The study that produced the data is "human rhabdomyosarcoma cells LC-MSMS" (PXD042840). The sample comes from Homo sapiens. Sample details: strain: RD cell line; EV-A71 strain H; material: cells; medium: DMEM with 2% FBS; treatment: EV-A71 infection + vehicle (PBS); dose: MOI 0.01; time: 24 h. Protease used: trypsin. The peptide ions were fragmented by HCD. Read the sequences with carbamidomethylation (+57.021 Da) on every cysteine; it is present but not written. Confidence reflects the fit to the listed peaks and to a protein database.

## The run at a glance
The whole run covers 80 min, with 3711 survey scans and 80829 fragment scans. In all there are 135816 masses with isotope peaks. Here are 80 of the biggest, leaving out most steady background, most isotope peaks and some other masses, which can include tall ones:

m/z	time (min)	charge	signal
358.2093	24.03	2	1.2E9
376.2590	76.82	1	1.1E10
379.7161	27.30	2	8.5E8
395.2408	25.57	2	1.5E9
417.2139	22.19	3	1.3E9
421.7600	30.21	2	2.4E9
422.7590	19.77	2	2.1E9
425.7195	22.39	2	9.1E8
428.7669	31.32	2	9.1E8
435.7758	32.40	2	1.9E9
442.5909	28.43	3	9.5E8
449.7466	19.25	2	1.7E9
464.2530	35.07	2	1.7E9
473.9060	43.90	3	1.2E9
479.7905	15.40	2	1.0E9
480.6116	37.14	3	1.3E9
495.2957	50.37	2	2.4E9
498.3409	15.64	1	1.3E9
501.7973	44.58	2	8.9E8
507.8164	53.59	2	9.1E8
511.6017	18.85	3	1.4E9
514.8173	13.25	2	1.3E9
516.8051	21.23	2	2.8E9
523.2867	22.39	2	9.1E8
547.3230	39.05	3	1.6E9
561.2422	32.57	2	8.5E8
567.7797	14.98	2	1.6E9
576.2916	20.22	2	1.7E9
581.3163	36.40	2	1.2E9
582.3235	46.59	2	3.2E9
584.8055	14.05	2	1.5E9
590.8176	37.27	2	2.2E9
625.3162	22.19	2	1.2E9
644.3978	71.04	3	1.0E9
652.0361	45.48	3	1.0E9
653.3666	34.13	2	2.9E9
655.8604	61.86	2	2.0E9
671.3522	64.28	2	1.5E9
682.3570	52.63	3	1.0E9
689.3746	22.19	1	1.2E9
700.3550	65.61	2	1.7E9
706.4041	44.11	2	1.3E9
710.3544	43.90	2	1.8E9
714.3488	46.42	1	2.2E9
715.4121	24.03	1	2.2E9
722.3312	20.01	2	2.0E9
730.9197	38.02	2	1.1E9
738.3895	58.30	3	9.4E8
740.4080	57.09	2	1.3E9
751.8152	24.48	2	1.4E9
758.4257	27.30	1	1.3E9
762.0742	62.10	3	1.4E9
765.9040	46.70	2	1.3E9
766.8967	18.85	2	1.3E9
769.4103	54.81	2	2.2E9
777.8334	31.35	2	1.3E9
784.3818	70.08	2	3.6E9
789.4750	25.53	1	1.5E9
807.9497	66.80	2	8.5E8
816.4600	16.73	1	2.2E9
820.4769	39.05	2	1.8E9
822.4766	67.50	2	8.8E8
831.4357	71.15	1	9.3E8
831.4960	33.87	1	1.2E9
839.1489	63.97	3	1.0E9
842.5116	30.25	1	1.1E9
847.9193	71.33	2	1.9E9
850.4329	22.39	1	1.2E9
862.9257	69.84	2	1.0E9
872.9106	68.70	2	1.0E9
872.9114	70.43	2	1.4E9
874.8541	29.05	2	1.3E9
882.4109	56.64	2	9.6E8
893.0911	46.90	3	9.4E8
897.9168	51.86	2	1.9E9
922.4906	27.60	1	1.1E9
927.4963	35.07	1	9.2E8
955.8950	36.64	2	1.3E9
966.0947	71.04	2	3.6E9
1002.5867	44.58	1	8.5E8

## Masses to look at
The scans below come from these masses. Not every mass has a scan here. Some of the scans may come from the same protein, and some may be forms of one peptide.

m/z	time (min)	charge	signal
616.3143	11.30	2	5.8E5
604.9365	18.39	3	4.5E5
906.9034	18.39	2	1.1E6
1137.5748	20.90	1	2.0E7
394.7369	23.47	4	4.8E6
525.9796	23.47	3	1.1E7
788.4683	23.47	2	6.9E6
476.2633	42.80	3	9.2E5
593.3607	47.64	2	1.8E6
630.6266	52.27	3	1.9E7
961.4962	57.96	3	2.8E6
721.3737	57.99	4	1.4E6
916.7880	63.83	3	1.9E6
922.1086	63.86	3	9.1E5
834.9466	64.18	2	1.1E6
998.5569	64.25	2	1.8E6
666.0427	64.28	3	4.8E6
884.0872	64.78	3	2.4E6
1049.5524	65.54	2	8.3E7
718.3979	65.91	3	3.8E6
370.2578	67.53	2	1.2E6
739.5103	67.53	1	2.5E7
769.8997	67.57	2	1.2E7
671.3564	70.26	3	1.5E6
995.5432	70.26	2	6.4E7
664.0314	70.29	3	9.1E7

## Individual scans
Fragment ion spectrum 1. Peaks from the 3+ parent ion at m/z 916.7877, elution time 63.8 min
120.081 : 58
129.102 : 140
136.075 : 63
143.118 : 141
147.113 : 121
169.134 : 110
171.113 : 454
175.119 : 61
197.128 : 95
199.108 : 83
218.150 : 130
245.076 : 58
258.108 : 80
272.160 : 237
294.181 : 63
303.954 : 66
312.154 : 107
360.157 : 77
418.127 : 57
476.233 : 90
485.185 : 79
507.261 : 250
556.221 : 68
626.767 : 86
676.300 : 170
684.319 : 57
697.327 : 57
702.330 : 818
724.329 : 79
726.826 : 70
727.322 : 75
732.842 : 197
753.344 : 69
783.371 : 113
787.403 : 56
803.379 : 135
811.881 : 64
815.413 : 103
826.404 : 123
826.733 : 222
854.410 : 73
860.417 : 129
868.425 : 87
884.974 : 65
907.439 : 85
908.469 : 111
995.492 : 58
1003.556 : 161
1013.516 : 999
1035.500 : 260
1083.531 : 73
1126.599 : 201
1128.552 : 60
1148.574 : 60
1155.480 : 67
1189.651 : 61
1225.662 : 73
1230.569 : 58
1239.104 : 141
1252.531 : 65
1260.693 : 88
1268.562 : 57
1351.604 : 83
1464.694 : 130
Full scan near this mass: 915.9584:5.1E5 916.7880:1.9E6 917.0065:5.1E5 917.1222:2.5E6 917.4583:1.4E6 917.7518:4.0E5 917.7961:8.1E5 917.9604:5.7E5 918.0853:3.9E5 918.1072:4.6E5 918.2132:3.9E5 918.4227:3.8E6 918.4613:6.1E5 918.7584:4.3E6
Identified fragments:
* 147.11 = y1
* 218.15 = y2
* 476.23 = y4
* 702.33 = y6
* 815.41 = y7
* 1013.52 = y9
* 507.26 = y9++
* 1126.60 = y10
* 1225.66 = y11
* 1083.53 = y19++
* 1239.10 = y22++
* 826.40 = y22+++
* 171.11 = b2
* 272.16 = b3
* 811.88 = b15++
* 868.43 = b16++
* 129.10 = y1-H2O
* 684.32 = y6-H2O
* 753.34 = b14-H2O++
* 1128.55 = b21-NH3++
* 143.12 = a2
* 169.13 = int PV-CO
* 197.13 = int PV
* 199.11 = int TP
* 312.15 = int PVD
* 485.19 = int PEEE
* 556.22 = int PEEEA
* 826.73 = y22+++ isotope
Best match: VATPVDWKDGDSVMVLPTIPEEEAK with a sodium ion in place of a proton (+21.982 Da); the site is not settled
Chance of being right: 40%
Other candidates: nothing close
Protein: Peroxiredoxin-6 (PRDX6, P30041), if the peptide is right

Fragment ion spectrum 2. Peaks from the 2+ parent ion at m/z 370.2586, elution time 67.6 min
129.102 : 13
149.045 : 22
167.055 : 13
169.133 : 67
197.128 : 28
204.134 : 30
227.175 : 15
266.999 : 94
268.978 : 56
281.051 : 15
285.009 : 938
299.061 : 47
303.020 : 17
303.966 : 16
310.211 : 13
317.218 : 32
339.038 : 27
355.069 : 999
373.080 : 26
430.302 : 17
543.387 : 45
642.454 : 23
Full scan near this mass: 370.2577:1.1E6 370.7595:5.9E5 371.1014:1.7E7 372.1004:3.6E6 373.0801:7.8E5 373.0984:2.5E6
Identified fragments:
* 204.13 = y2
* 317.22 = y3
* 430.30 = y4
* 543.39 = y5
* 642.45 = y6
* 197.13 = b2
* 310.21 = b3
* 129.10 = y1-H2O
* 169.13 = a2
Best match: PVLLLGK
Chance of being right: 90%
Other candidates: nothing close
Protein: Small ribosomal subunit protein uS9 (RPS16, P62249) (or a close relative)

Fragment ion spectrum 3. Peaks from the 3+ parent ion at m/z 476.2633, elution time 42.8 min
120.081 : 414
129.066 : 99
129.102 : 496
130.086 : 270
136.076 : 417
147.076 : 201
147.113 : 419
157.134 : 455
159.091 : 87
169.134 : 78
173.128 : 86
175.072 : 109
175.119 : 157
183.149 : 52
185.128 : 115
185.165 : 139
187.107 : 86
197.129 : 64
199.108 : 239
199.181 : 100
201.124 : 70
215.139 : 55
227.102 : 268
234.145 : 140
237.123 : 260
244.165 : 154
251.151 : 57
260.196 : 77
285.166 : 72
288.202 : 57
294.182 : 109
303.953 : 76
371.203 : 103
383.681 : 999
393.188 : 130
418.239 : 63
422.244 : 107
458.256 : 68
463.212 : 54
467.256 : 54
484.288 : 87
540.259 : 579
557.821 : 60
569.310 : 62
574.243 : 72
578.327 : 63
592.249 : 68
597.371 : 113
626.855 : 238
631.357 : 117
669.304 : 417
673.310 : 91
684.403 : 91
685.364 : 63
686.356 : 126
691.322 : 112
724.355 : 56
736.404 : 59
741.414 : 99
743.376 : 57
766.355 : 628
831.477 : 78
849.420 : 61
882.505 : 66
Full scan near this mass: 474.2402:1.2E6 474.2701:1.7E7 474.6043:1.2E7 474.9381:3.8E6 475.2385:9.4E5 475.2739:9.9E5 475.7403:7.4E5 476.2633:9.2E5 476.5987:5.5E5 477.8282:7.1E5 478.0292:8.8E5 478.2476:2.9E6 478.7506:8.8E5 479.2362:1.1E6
Identified fragments:
* 147.11 = y1
* 234.15 = y2
* 371.20 = y3
* 484.29 = y4
* 597.37 = y5
* 684.40 = y6
* 831.48 = y7
* 578.33 = y10++
* 626.86 = y11++
* 418.24 = y11+++
* 175.07 = b2
* 743.38 = b7
* 129.10 = y1-H2O
* 130.09 = y1-NH3
* 467.26 = y4-NH3
* 147.08 = a2
* 294.18 = int PPV
* 569.31 = int PPVQF
* 120.08 = Imm-F
Best match: SSPPVQFSLLHSK
Chance of being right: 99%
Other candidates: nothing close
Protein: AP-2 complex subunit alpha-1 (AP2A1, O95782)

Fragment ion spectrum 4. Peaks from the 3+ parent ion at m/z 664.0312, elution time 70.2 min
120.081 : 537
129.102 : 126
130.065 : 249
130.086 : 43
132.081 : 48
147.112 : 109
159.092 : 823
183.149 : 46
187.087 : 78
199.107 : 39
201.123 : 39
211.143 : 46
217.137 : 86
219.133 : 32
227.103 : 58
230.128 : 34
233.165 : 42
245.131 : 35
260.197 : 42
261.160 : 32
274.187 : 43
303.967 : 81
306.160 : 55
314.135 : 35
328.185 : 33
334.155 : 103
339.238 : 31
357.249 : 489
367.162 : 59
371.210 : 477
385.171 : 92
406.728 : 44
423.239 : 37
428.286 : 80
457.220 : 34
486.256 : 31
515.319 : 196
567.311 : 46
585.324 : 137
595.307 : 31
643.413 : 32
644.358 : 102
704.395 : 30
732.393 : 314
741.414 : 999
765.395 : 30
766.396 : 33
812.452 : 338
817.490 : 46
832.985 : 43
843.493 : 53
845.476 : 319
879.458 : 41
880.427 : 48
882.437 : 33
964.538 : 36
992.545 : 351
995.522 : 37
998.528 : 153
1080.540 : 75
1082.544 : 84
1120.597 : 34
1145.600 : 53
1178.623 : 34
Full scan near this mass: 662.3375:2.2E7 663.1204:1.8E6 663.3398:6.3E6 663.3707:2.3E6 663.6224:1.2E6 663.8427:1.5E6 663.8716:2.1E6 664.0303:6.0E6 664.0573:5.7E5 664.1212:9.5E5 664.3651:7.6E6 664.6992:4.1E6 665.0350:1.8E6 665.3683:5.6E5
Identified fragments:
* 147.11 = y1
* 260.20 = y2
* 357.25 = y3
* 428.29 = y4
* 515.32 = y5
* 644.36 = y6
* 741.41 = y7
* 371.21 = y7++
* 812.45 = y8
* 406.73 = y8++
* 998.53 = y9
* 1145.60 = y10
* 187.09 = b3++
* 486.26 = b4
* 585.32 = b5
* 732.39 = b6
* 845.48 = b7
* 423.24 = b7++
* 992.55 = b8
* 1178.62 = b9
* 129.10 = y1-H2O
* 130.09 = y1-NH3
* 339.24 = y3-H2O
* 567.31 = b5-H2O
* 704.40 = a6
* 183.15 = int PL-CO
* 199.11 = int PE-CO
* 211.14 = int PL
* 227.10 = int PE
* 233.17 = int FI-CO
* 261.16 = int FI
* 306.16 = int FW-CO
* 314.14 = int PES
* 328.19 = int DLV
* 334.16 = int FW
* 385.17 = int APES
* 595.31 = int PESAPL
* 120.08 = Imm-F
* 159.09 = Imm-W
Best match: KEDLVFIFWAPESAPLK
Chance of being right: 99%
Other candidates: nothing close
Protein: Cofilin-1 (CFL1, P23528) (or a close relative)

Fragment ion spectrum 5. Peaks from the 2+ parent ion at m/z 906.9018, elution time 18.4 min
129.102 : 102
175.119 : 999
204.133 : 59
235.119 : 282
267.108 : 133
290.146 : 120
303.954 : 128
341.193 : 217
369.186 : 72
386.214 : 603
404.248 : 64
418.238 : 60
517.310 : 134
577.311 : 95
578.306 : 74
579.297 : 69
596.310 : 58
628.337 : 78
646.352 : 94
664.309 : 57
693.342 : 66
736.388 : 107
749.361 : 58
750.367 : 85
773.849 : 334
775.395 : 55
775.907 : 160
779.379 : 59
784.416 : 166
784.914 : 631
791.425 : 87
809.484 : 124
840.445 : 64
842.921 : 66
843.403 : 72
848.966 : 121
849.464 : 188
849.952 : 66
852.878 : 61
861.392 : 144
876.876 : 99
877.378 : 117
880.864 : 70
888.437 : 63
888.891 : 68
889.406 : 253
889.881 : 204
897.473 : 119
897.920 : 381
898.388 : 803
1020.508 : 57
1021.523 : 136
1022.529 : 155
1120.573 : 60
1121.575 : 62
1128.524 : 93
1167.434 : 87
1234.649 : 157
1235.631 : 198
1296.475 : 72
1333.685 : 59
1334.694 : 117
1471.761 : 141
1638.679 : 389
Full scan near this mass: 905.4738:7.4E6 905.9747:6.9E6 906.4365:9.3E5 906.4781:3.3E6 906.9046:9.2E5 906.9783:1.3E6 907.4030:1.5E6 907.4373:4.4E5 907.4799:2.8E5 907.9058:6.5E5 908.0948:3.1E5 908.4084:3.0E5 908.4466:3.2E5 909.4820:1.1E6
Identified fragments:
* 175.12 = y1
* 290.15 = y2
* 418.24 = y3
* 517.31 = y4
* 646.35 = y5
* 773.85 = y12++
* 267.11 = b2
* 1638.68 = b13
* 628.34 = y5-H2O
* 898.39 = p-NH3++
Best match: HELQANCYEEVKDR with a sodium ion in place of a proton (+21.982 Da) (unlocalised)
Chance of being right: 90%
Other candidates: nothing close
Protein: Cofilin-1 (CFL1, P23528)

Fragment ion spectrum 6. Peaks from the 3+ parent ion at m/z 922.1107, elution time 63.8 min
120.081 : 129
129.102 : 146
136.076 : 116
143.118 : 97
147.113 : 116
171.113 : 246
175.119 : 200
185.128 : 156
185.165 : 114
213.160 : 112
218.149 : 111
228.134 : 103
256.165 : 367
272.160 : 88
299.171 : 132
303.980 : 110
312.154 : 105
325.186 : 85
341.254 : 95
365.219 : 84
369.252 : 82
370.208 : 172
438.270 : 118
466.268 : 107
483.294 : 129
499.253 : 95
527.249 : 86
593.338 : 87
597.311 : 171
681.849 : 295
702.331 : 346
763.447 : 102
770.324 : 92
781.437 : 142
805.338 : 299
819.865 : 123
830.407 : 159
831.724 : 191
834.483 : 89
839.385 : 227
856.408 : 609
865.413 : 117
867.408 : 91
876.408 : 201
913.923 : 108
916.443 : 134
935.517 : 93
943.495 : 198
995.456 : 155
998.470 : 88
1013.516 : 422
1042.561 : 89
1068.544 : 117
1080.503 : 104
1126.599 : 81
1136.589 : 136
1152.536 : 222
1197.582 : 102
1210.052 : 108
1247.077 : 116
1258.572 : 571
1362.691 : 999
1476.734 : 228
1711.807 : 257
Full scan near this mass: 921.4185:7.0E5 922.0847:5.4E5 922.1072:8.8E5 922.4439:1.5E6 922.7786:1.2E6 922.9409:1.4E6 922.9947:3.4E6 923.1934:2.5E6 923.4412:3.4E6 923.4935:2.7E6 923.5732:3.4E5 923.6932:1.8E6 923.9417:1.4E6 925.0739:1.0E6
Identified fragments:
* 147.11 = y1
* 218.15 = y2
* 702.33 = y6
* 1013.52 = y9
* 1126.60 = y10
* 998.47 = y18++
* 1247.08 = y22++
* 831.72 = y22+++
* 171.11 = b2
* 272.16 = b3
* 770.32 = b14++
* 819.87 = b15++
* 876.41 = b16++
* 129.10 = y1-H2O
* 839.39 = y15-H2O++
* 867.41 = b16-H2O++
* 143.12 = a2
* 312.15 = int PVD
Best match: VATPVDWKDGDSVMVLPTIPEEEAK + a calcium ion in place of two protons (+37.947 Da) (site open)
Chance of being right: 40%
Other candidates: nothing close
Protein: Peroxiredoxin-6 (PRDX6, P30041), if the peptide is right

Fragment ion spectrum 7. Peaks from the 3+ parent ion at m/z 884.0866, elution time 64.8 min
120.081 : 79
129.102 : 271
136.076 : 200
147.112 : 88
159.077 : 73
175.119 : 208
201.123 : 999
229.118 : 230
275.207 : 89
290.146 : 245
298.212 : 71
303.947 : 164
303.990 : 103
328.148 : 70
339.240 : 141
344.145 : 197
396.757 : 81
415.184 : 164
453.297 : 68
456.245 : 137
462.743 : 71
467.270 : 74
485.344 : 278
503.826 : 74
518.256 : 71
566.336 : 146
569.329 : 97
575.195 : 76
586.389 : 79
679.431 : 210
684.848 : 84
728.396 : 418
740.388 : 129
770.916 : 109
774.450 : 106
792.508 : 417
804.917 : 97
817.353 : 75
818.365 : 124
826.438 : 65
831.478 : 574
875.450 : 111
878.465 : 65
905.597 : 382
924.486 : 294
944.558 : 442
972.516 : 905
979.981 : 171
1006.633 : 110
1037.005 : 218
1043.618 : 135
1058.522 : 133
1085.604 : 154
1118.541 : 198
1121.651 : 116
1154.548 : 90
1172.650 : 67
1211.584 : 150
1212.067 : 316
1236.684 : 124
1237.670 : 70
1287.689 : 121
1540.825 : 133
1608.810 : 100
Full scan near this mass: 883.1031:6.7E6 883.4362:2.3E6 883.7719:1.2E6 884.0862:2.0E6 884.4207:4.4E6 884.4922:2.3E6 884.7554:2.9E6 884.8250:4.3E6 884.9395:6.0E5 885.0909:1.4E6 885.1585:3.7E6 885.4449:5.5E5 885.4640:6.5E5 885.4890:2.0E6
Identified fragments:
* 175.12 = y1
* 290.15 = y2
* 518.26 = y4
* 728.40 = y6
* 875.45 = y7
* 972.52 = y8
* 1085.60 = y9
* 1540.83 = y13
* 770.92 = y13++
* 979.98 = y16++
* 1037.01 = y17++
* 1118.54 = y18++
* 1211.58 = y20++
* 229.12 = b2
* 344.15 = b3
* 415.18 = b4
* 826.44 = y14-H2O++
* 201.12 = a2
* 328.15 = int EPT
* 339.24 = int KLP
* 456.25 = int PTEK
* 569.33 = int PTEKL
* 120.08 = Imm-F
* 136.08 = Imm-Y
Best match: DIN[Deamidated]AYNCEEPTEKLPFPIIDDR
Chance of being right: 98%
Other candidates: nothing close
Protein: Peroxiredoxin-6 (PRDX6, P30041)

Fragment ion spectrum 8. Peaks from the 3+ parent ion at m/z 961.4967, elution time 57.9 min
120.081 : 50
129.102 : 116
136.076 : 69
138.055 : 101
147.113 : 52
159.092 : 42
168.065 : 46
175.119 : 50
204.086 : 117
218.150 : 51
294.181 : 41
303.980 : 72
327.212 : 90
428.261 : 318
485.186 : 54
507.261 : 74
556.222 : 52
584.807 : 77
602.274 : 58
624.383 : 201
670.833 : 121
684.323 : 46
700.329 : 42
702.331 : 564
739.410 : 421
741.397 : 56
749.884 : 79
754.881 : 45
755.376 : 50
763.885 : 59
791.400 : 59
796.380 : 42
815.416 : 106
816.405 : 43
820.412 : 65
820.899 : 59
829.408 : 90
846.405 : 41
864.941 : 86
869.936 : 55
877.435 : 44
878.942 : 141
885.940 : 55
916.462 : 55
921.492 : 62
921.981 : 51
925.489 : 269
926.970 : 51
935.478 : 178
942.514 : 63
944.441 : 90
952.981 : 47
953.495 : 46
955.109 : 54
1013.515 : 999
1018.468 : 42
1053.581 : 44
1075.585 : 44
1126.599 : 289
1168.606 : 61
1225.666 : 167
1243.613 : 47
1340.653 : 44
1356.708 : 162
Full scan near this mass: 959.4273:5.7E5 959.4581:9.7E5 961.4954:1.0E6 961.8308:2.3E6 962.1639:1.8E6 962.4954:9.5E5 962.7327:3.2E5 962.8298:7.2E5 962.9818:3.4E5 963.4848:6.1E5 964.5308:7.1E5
Identified fragments:
* 147.11 = y1
* 218.15 = y2
* 702.33 = y6
* 815.42 = y7
* 916.46 = y8
* 1013.52 = y9
* 507.26 = y9++
* 1126.60 = y10
* 1225.67 = y11
* 1356.71 = y12
* 327.21 = b3
* 428.26 = b4
* 624.38 = b6
* 739.41 = b7
* 925.49 = b8
* 1053.58 = b9
* 1168.61 = b10
* 584.81 = b10++
* 1340.65 = b12
* 670.83 = b12++
* 763.89 = b14++
* 829.41 = b15++
* 878.94 = b16++
* 935.48 = b17++
* 129.10 = y1-H2O
* 684.32 = y6-H2O
* 120.08 = b2-NH3++
* 754.88 = b14-H2O++
* 755.38 = b14-NH3++
* 869.94 = b16-H2O++
* 926.97 = b17-NH3++
* 485.19 = int PEEE
* 556.22 = int PEEEA
* 159.09 = Imm-W
Best match: RVATPVDWKDGDSVMVLPTIPEEEAK
Chance of being right: 99%
Other candidates: nothing close
Protein: Peroxiredoxin-6 (PRDX6, P30041)

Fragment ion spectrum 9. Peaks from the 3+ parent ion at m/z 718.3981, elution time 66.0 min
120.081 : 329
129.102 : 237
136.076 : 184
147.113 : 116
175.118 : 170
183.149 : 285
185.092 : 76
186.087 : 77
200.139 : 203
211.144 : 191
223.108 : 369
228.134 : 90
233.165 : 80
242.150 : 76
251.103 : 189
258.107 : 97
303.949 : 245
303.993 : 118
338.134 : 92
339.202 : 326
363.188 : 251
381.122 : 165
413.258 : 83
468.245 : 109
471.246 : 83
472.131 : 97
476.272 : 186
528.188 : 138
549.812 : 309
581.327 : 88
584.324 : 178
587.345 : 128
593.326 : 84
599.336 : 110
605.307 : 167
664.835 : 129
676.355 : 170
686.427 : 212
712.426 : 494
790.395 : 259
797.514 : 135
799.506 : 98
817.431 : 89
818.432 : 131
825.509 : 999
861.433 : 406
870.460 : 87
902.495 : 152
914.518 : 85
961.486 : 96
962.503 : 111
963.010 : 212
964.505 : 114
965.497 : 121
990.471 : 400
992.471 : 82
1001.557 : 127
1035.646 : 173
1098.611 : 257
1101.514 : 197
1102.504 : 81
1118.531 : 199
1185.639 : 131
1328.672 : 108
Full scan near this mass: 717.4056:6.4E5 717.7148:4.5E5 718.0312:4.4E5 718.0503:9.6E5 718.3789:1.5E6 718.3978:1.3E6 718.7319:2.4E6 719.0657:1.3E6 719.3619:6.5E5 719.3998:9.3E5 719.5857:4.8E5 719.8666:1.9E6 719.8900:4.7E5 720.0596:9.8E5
Identified fragments:
* 147.11 = y1
* 363.19 = y3
* 476.27 = y4
* 676.36 = y6
* 790.40 = y7
* 861.43 = y8
* 990.47 = y9
* 1118.53 = y10
* 1328.67 = y12
* 664.84 = y12++
* 599.34 = b5
* 712.43 = b6
* 825.51 = b7
* 413.26 = b7++
* 1035.65 = b9
* 129.10 = y1-H2O
* 1101.51 = y10-NH3
* 581.33 = b5-H2O
* 797.51 = a7
* 339.20 = int PLQ
* 468.25 = int PLQE
* 471.25 = int LELD
Best match: KLELDILPLQEANAELSEK
Chance of being right: 99%
Other candidates: nothing close
Protein: Nucleoprotein TPR (TPR, P12270)

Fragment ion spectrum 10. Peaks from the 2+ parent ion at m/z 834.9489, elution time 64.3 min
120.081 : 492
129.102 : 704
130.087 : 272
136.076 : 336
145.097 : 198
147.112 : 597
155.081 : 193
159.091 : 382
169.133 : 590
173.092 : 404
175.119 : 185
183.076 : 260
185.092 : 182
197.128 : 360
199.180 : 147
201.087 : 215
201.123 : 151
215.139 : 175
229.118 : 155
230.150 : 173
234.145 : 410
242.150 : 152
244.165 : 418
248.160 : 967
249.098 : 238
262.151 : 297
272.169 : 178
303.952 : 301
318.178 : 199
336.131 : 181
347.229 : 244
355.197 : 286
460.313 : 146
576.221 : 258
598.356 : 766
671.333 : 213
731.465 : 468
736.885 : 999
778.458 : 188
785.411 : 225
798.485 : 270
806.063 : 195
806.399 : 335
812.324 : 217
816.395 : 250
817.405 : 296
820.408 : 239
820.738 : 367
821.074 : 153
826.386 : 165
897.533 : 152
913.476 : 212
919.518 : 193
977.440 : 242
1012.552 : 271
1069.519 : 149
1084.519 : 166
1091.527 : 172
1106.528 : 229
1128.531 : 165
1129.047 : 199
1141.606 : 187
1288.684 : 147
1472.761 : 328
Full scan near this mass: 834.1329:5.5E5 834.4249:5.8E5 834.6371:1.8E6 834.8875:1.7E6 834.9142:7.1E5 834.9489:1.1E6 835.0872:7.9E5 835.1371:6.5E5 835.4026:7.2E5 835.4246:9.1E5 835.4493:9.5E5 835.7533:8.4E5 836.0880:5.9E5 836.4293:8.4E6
Identified fragments:
* 147.11 = y1
* 244.17 = y2
* 598.36 = y5
* 897.53 = y8
* 1141.61 = y10
* 1288.68 = y11
* 1472.76 = y13
* 736.89 = y13++
* 197.13 = b2
* 129.10 = y1-H2O
* 130.09 = y1-NH3
* 169.13 = a2
* 355.20 = int PEK
* 120.08 = Imm-F
Best match: PVPSFEDVSIPEKPK
Chance of being right: 98%
Other candidates: nothing close
Protein: Large ribosomal subunit protein uL16m (MRPL16, Q9NX20)

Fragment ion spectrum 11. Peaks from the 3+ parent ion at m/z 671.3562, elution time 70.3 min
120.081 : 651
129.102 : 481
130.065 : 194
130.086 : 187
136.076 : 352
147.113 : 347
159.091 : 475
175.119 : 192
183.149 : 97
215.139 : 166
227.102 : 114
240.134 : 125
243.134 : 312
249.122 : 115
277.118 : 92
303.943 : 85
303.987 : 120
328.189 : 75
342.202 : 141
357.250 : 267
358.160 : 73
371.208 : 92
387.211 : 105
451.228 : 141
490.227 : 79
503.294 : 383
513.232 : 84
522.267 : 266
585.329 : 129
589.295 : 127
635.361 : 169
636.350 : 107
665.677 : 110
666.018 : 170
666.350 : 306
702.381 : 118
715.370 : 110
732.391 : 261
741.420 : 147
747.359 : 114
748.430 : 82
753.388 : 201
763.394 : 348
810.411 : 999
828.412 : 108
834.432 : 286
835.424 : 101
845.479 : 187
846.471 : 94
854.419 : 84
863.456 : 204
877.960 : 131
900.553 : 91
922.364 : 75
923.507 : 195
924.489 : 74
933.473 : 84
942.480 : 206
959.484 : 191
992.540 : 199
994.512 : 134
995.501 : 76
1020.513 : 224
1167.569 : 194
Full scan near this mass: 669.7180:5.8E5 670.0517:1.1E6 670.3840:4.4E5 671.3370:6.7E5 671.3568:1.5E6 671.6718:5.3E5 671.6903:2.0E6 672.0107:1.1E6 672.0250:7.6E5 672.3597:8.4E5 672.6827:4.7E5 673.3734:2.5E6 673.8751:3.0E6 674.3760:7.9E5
Compared with scan 4, the neutral mass is about 21.97 Da heavier. Recurring here: that scan's b5, b6, b7, b8, y1 and y3. Moved by the same mass: scan 4's y7 to 763.39, y8 to 834.43, y9 to 1020.51, y10 to 1167.57.
Identified fragments:
* 147.11 = y1
* 357.25 = y3
* 763.39 = y7
* 834.43 = y8
* 1020.51 = y9
* 1167.57 = y10
* 877.96 = y15++
* 942.48 = y16++
* 585.33 = b5
* 732.39 = b6
* 845.48 = b7
* 992.54 = b8
* 828.41 = b14++
* 933.47 = b16++
* 129.10 = y1-H2O
* 130.09 = y1-NH3
* 240.13 = b2-H2O
* 715.37 = b6-NH3
* 665.68 = p-NH3+++
* 328.19 = int DLV
* 358.16 = int EDL
* 120.08 = Imm-F
* 159.09 = Imm-W
* 666.02 = p-NH3+++ isotope
* 666.35 = p-NH3+++ 2nd isotope
Best match: KEDLVFIFWAPESAPLK with a sodium ion in place of a proton (+21.982 Da); the site is not settled
Chance of being right: 90%
Other candidates: nothing close
Protein: Cofilin-1 (CFL1, P23528) (or a close relative)

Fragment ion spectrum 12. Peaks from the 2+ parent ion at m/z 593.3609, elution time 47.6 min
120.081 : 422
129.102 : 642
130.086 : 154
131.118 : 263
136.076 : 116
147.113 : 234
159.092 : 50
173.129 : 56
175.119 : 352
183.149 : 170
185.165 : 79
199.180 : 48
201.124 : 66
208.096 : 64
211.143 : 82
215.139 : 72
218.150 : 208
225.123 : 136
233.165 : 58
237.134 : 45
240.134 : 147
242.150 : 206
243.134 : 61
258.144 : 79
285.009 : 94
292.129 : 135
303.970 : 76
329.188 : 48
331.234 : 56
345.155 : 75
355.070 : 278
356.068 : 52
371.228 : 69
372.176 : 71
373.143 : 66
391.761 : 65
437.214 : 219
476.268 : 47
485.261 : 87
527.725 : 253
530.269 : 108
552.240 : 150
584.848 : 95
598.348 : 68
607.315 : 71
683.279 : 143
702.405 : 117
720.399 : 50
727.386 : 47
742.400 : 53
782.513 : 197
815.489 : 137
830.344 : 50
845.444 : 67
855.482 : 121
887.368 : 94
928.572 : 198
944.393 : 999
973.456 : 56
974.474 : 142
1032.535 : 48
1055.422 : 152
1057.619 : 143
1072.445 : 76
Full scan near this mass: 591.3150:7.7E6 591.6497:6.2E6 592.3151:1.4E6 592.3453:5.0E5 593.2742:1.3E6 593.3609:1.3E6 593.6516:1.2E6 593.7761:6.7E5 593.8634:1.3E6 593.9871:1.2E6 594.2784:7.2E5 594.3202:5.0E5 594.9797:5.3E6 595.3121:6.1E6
Identified fragments:
* 147.11 = y1
* 218.15 = y2
* 331.23 = y3
* 702.41 = y6
* 815.49 = y7
* 928.57 = y8
* 1057.62 = y9
* 258.14 = b2
* 371.23 = b3
* 742.40 = b6
* 855.48 = b7
* 129.10 = y1-H2O
* 130.09 = y1-NH3
* 201.12 = y2-NH3
* 240.13 = b2-H2O
* 584.85 = p-NH3++
* 372.18 = int IEE
* 485.26 = int ELIE
Best match: KELIEELIAK
Chance of being right: 99%
Other candidates: nothing close
Protein: Nucleolar protein 14 (NOP14, P78316)

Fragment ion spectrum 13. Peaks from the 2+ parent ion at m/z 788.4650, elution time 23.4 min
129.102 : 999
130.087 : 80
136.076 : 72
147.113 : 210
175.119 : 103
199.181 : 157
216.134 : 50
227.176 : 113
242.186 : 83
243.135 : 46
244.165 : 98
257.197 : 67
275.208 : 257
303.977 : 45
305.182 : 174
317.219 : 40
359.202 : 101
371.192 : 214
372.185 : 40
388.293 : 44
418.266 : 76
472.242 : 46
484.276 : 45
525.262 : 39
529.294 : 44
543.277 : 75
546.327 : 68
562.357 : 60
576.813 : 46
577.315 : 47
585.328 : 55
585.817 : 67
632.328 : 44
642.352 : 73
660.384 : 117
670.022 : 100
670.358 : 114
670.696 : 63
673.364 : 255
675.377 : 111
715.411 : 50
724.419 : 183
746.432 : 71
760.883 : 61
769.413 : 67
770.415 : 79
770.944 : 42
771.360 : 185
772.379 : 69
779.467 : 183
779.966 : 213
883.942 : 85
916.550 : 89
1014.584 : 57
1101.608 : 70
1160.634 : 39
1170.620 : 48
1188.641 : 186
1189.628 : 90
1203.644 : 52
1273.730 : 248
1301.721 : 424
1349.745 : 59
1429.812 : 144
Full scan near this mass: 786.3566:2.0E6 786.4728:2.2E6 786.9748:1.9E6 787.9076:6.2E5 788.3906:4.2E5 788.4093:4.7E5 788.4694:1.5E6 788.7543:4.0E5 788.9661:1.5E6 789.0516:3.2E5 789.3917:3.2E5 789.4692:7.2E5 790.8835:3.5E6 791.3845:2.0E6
Identified fragments:
* 147.11 = y1
* 275.21 = y2
* 388.29 = y3
* 562.36 = y5
* 916.55 = y9
* 1349.75 = y12
* 675.38 = y12++
* 227.18 = b2
* 660.38 = b5
* 1014.58 = b9
* 1101.61 = b10
* 1188.64 = b11
* 1301.72 = b12
* 1429.81 = b13
* 715.41 = b13++
* 129.10 = y1-H2O
* 130.09 = y1-NH3
* 257.20 = y2-H2O
* 1170.62 = b11-H2O
* 585.82 = b11-H2O++
* 642.35 = b12-H2O++
* 199.18 = a2
* 1273.73 = a12
* 779.47 = p-H2O++
* 242.19 = int LK
* 136.08 = Imm-Y
* 779.97 = p-H2O++ isotope
Best match: LLYNRPGTVSSLKK
Chance of being right: 99%
Other candidates: nothing close
Protein: Protein DEK (DEK, P35659)

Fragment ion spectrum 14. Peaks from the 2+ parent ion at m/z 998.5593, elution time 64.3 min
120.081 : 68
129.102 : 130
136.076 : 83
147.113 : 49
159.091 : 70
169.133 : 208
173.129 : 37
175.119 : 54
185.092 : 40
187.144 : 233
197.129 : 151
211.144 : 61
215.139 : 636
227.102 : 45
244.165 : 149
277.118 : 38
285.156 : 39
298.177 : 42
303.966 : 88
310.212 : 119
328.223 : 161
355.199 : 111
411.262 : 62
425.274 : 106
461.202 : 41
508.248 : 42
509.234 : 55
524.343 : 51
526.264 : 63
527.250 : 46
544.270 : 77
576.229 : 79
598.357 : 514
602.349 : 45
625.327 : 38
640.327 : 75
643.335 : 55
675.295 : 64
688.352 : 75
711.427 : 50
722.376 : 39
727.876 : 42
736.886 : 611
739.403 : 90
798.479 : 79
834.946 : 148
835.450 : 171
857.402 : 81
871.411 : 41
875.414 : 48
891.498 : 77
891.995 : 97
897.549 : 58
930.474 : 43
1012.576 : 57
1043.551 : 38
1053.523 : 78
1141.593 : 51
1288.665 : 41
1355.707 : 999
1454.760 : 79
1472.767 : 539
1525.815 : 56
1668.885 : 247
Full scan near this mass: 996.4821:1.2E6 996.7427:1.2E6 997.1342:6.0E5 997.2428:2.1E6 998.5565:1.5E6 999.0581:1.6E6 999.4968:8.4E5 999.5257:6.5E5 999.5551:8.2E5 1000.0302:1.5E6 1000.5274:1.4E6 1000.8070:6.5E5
Relative to scan 10, this peptide measures about 327.22 Da heavier. The peaks in common include scan 10's y1, y2, y5, y8, y10, y11, y13 and y13++. Moved by the same mass: that scan's b2 to 524.34 (b5 here).
Identified fragments:
* 147.11 = y1
* 244.17 = y2
* 598.36 = y5
* 798.48 = y7
* 897.55 = y8
* 1012.58 = y9
* 1141.59 = y10
* 1288.67 = y11
* 688.35 = y12++
* 1472.77 = y13
* 736.89 = y13++
* 1668.89 = y15
* 834.95 = y15++
* 891.50 = y16++
* 215.14 = b2
* 328.22 = b3
* 425.27 = b4
* 524.34 = b5
* 129.10 = y1-H2O
* 1454.76 = y13-H2O
* 727.88 = y13-H2O++
* 197.13 = b2-H2O
* 310.21 = b3-H2O
* 187.14 = a2
* 185.09 = int PS
* 211.14 = int LP
* 227.10 = int PE
* 277.12 = int FE
* 298.18 = int SIP
* 355.20 = int PEK
* 461.20 = int PSFE
* 576.23 = int PSFED
* 675.30 = int PSFEDV
* 120.08 = Imm-F
* 835.45 = y15++ isotope
* 892.00 = y16++ isotope
Best match: TLLPVPSFEDVSIPEKPK
Chance of being right: 99%
Other candidates: nothing close
Protein: Large ribosomal subunit protein uL16m (MRPL16, Q9NX20)

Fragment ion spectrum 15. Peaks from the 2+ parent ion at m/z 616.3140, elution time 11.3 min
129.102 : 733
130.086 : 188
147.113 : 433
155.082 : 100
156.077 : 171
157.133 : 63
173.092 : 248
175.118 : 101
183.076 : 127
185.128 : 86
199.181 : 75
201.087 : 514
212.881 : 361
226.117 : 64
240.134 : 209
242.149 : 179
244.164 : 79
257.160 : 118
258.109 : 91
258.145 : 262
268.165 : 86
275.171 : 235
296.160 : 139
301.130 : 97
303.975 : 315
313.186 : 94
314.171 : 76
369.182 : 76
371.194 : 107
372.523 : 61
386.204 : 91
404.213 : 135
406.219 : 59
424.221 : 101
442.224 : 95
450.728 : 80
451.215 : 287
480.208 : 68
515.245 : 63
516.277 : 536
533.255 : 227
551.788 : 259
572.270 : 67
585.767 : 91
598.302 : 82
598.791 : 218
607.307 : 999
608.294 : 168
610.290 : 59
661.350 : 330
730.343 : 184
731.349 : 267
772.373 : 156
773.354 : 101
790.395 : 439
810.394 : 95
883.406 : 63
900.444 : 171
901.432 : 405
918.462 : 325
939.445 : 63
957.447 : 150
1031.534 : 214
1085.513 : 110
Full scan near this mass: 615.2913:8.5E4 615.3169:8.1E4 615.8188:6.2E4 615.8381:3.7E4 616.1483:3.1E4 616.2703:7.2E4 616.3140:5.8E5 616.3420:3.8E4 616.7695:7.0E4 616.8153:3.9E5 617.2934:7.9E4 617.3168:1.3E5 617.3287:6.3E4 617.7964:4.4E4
Identified fragments:
* 147.11 = y1
* 275.17 = y2
* 404.21 = y3
* 533.26 = y4
* 661.35 = y5
* 790.40 = y6
* 918.46 = y7
* 1031.53 = y8
* 516.28 = y8++
* 551.79 = y9++
* 201.09 = b2
* 314.17 = b3
* 442.22 = b4
* 957.45 = b8
* 1085.51 = b9
* 129.10 = y1-H2O
* 130.09 = y1-NH3
* 257.16 = y2-H2O
* 258.15 = y2-NH3
* 386.20 = y3-H2O
* 515.25 = y4-H2O
* 772.37 = y6-H2O
* 900.44 = y7-H2O
* 901.43 = y7-NH3
* 450.73 = y7-H2O++
* 451.22 = y7-NH3++
* 183.08 = b2-H2O
* 296.16 = b3-H2O
* 424.22 = b4-H2O
* 810.39 = b7-H2O
* 939.45 = b8-H2O
* 173.09 = a2
* 607.31 = p-H2O++
* 157.13 = int AL-CO
* 185.13 = int AL
* 242.15 = int LQ
* 258.11 = int QE
* 313.19 = int ALQ
* 371.19 = int LQE
Best match: EALQEKEEQK
Chance of being right: 99%
Other candidates: nothing close
Protein: Splicing factor 3B subunit 2 (SF3B2, Q13435)

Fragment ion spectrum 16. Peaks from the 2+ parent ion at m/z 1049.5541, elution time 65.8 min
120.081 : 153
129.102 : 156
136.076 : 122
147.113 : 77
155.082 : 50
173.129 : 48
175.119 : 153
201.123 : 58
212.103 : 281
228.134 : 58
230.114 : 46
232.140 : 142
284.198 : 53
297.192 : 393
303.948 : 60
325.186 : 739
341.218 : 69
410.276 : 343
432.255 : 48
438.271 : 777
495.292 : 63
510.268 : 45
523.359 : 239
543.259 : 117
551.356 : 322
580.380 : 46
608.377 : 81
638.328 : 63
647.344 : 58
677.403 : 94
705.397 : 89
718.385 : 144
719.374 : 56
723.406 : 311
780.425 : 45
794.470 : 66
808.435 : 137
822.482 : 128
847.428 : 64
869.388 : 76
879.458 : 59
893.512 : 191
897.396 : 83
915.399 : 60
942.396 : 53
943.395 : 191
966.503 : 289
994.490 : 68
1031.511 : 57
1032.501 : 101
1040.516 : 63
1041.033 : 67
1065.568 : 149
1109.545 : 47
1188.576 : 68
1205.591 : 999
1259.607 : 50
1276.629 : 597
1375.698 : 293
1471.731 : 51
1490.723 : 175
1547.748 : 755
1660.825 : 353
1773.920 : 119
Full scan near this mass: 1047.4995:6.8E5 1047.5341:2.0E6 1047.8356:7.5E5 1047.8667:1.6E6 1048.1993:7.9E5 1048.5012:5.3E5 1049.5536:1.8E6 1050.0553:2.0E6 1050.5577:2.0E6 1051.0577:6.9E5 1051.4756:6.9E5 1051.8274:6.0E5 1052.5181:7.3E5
Identified fragments:
* 175.12 = y1
* 232.14 = y2
* 432.26 = y4
* 647.34 = y6
* 718.39 = y7
* 847.43 = y8
* 994.49 = y9
* 1205.59 = y11
* 1276.63 = y12
* 1375.70 = y13
* 1490.72 = y14
* 1547.75 = y15
* 1660.83 = y16
* 1773.92 = y17
* 155.08 = b2
* 212.10 = b3
* 325.19 = b4
* 438.27 = b5
* 551.36 = b6
* 608.38 = b7
* 723.41 = b8
* 822.48 = b9
* 893.51 = b10
* 1188.58 = y11-NH3
* 1259.61 = y12-NH3
* 705.40 = b8-H2O
* 297.19 = a4
* 410.28 = a5
* 523.36 = a6
* 580.38 = a7
* 1041.03 = p-NH3++
* 173.13 = int TV-CO
* 201.12 = int TV
* 228.13 = int GGL
* 284.20 = int GLL
* 341.22 = int GGLL
* 120.08 = Imm-F
Best match: PGGLLLGDVAPNFEANTTVGR
Chance of being right: 99%
Other candidates: nothing close
Protein: Peroxiredoxin-6 (PRDX6, P30041)

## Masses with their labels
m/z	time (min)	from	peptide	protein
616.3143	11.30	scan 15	EALQEKEEQK	SF3B2
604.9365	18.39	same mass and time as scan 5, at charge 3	HELQANCYEEVKDR plus a sodium ion in place of a proton (+21.982 Da), site not determined	CFL1
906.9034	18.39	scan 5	HELQANCYEEVKDR plus a sodium ion in place of a proton (+21.982 Da), site not determined	CFL1
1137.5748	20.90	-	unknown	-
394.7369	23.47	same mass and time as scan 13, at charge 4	LLYNRPGTVSSLKK	DEK
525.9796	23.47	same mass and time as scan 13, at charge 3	LLYNRPGTVSSLKK	DEK
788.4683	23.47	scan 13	LLYNRPGTVSSLKK	DEK
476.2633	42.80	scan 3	SSPPVQFSLLHSK	AP2A1
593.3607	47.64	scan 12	KELIEELIAK	NOP14
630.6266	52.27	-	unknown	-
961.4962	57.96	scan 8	RVATPVDWKDGDSVMVLPTIPEEEAK	PRDX6
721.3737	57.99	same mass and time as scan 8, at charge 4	RVATPVDWKDGDSVMVLPTIPEEEAK	PRDX6
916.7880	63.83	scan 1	VATPVDWKDGDSVMVLPTIPEEEAK and a sodium ion in place of a proton (+21.982 Da), position not fixed by the fragments (only a guess)	PRDX6, if the peptide is right
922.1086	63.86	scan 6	VATPVDWKDGDSVMVLPTIPEEEAK + a calcium ion in place of two protons (+37.947 Da) (site open) (only a guess)	PRDX6, if the peptide is right
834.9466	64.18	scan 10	PVPSFEDVSIPEKPK	MRPL16
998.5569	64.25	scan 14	TLLPVPSFEDVSIPEKPK	MRPL16
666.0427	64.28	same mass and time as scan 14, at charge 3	TLLPVPSFEDVSIPEKPK	MRPL16
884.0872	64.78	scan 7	DIN[Deamidated]AYNCEEPTEKLPFPIIDDR	PRDX6
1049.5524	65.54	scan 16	PGGLLLGDVAPNFEANTTVGR	PRDX6
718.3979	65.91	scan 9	KLELDILPLQEANAELSEK	TPR
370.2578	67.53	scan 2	PVLLLGK	RPS16 (or a close relative)
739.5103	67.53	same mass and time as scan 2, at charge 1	PVLLLGK	RPS16 (or a close relative)
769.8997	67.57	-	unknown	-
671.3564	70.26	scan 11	KEDLVFIFWAPESAPLK and a sodium ion in place of a proton (+21.982 Da), position not fixed by the fragments	CFL1 (or a close relative)
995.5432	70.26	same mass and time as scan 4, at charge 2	KEDLVFIFWAPESAPLK	CFL1 (or a close relative)
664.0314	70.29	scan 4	KEDLVFIFWAPESAPLK	CFL1 (or a close relative)

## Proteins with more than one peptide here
- Scans 4, 5 and 11: 2 peptides of Cofilin-1 (CFL1, P23528). These scans cover residues 96-112 and 133-146 of its 166 residues. 1 of the peptides could also come from a close relative.
- Scans 7, 8 and 16: 3 peptides of Peroxiredoxin-6 (PRDX6, P30041). These scans cover residues 2-22, 85-106 and 174-199 of its 224 residues. Scans 1 and 6 may belong here too.
- Scans 10 and 14: 2 peptides of Large ribosomal subunit protein uL16m (MRPL16, Q9NX20). These scans cover residues 32-49 of its 251 residues.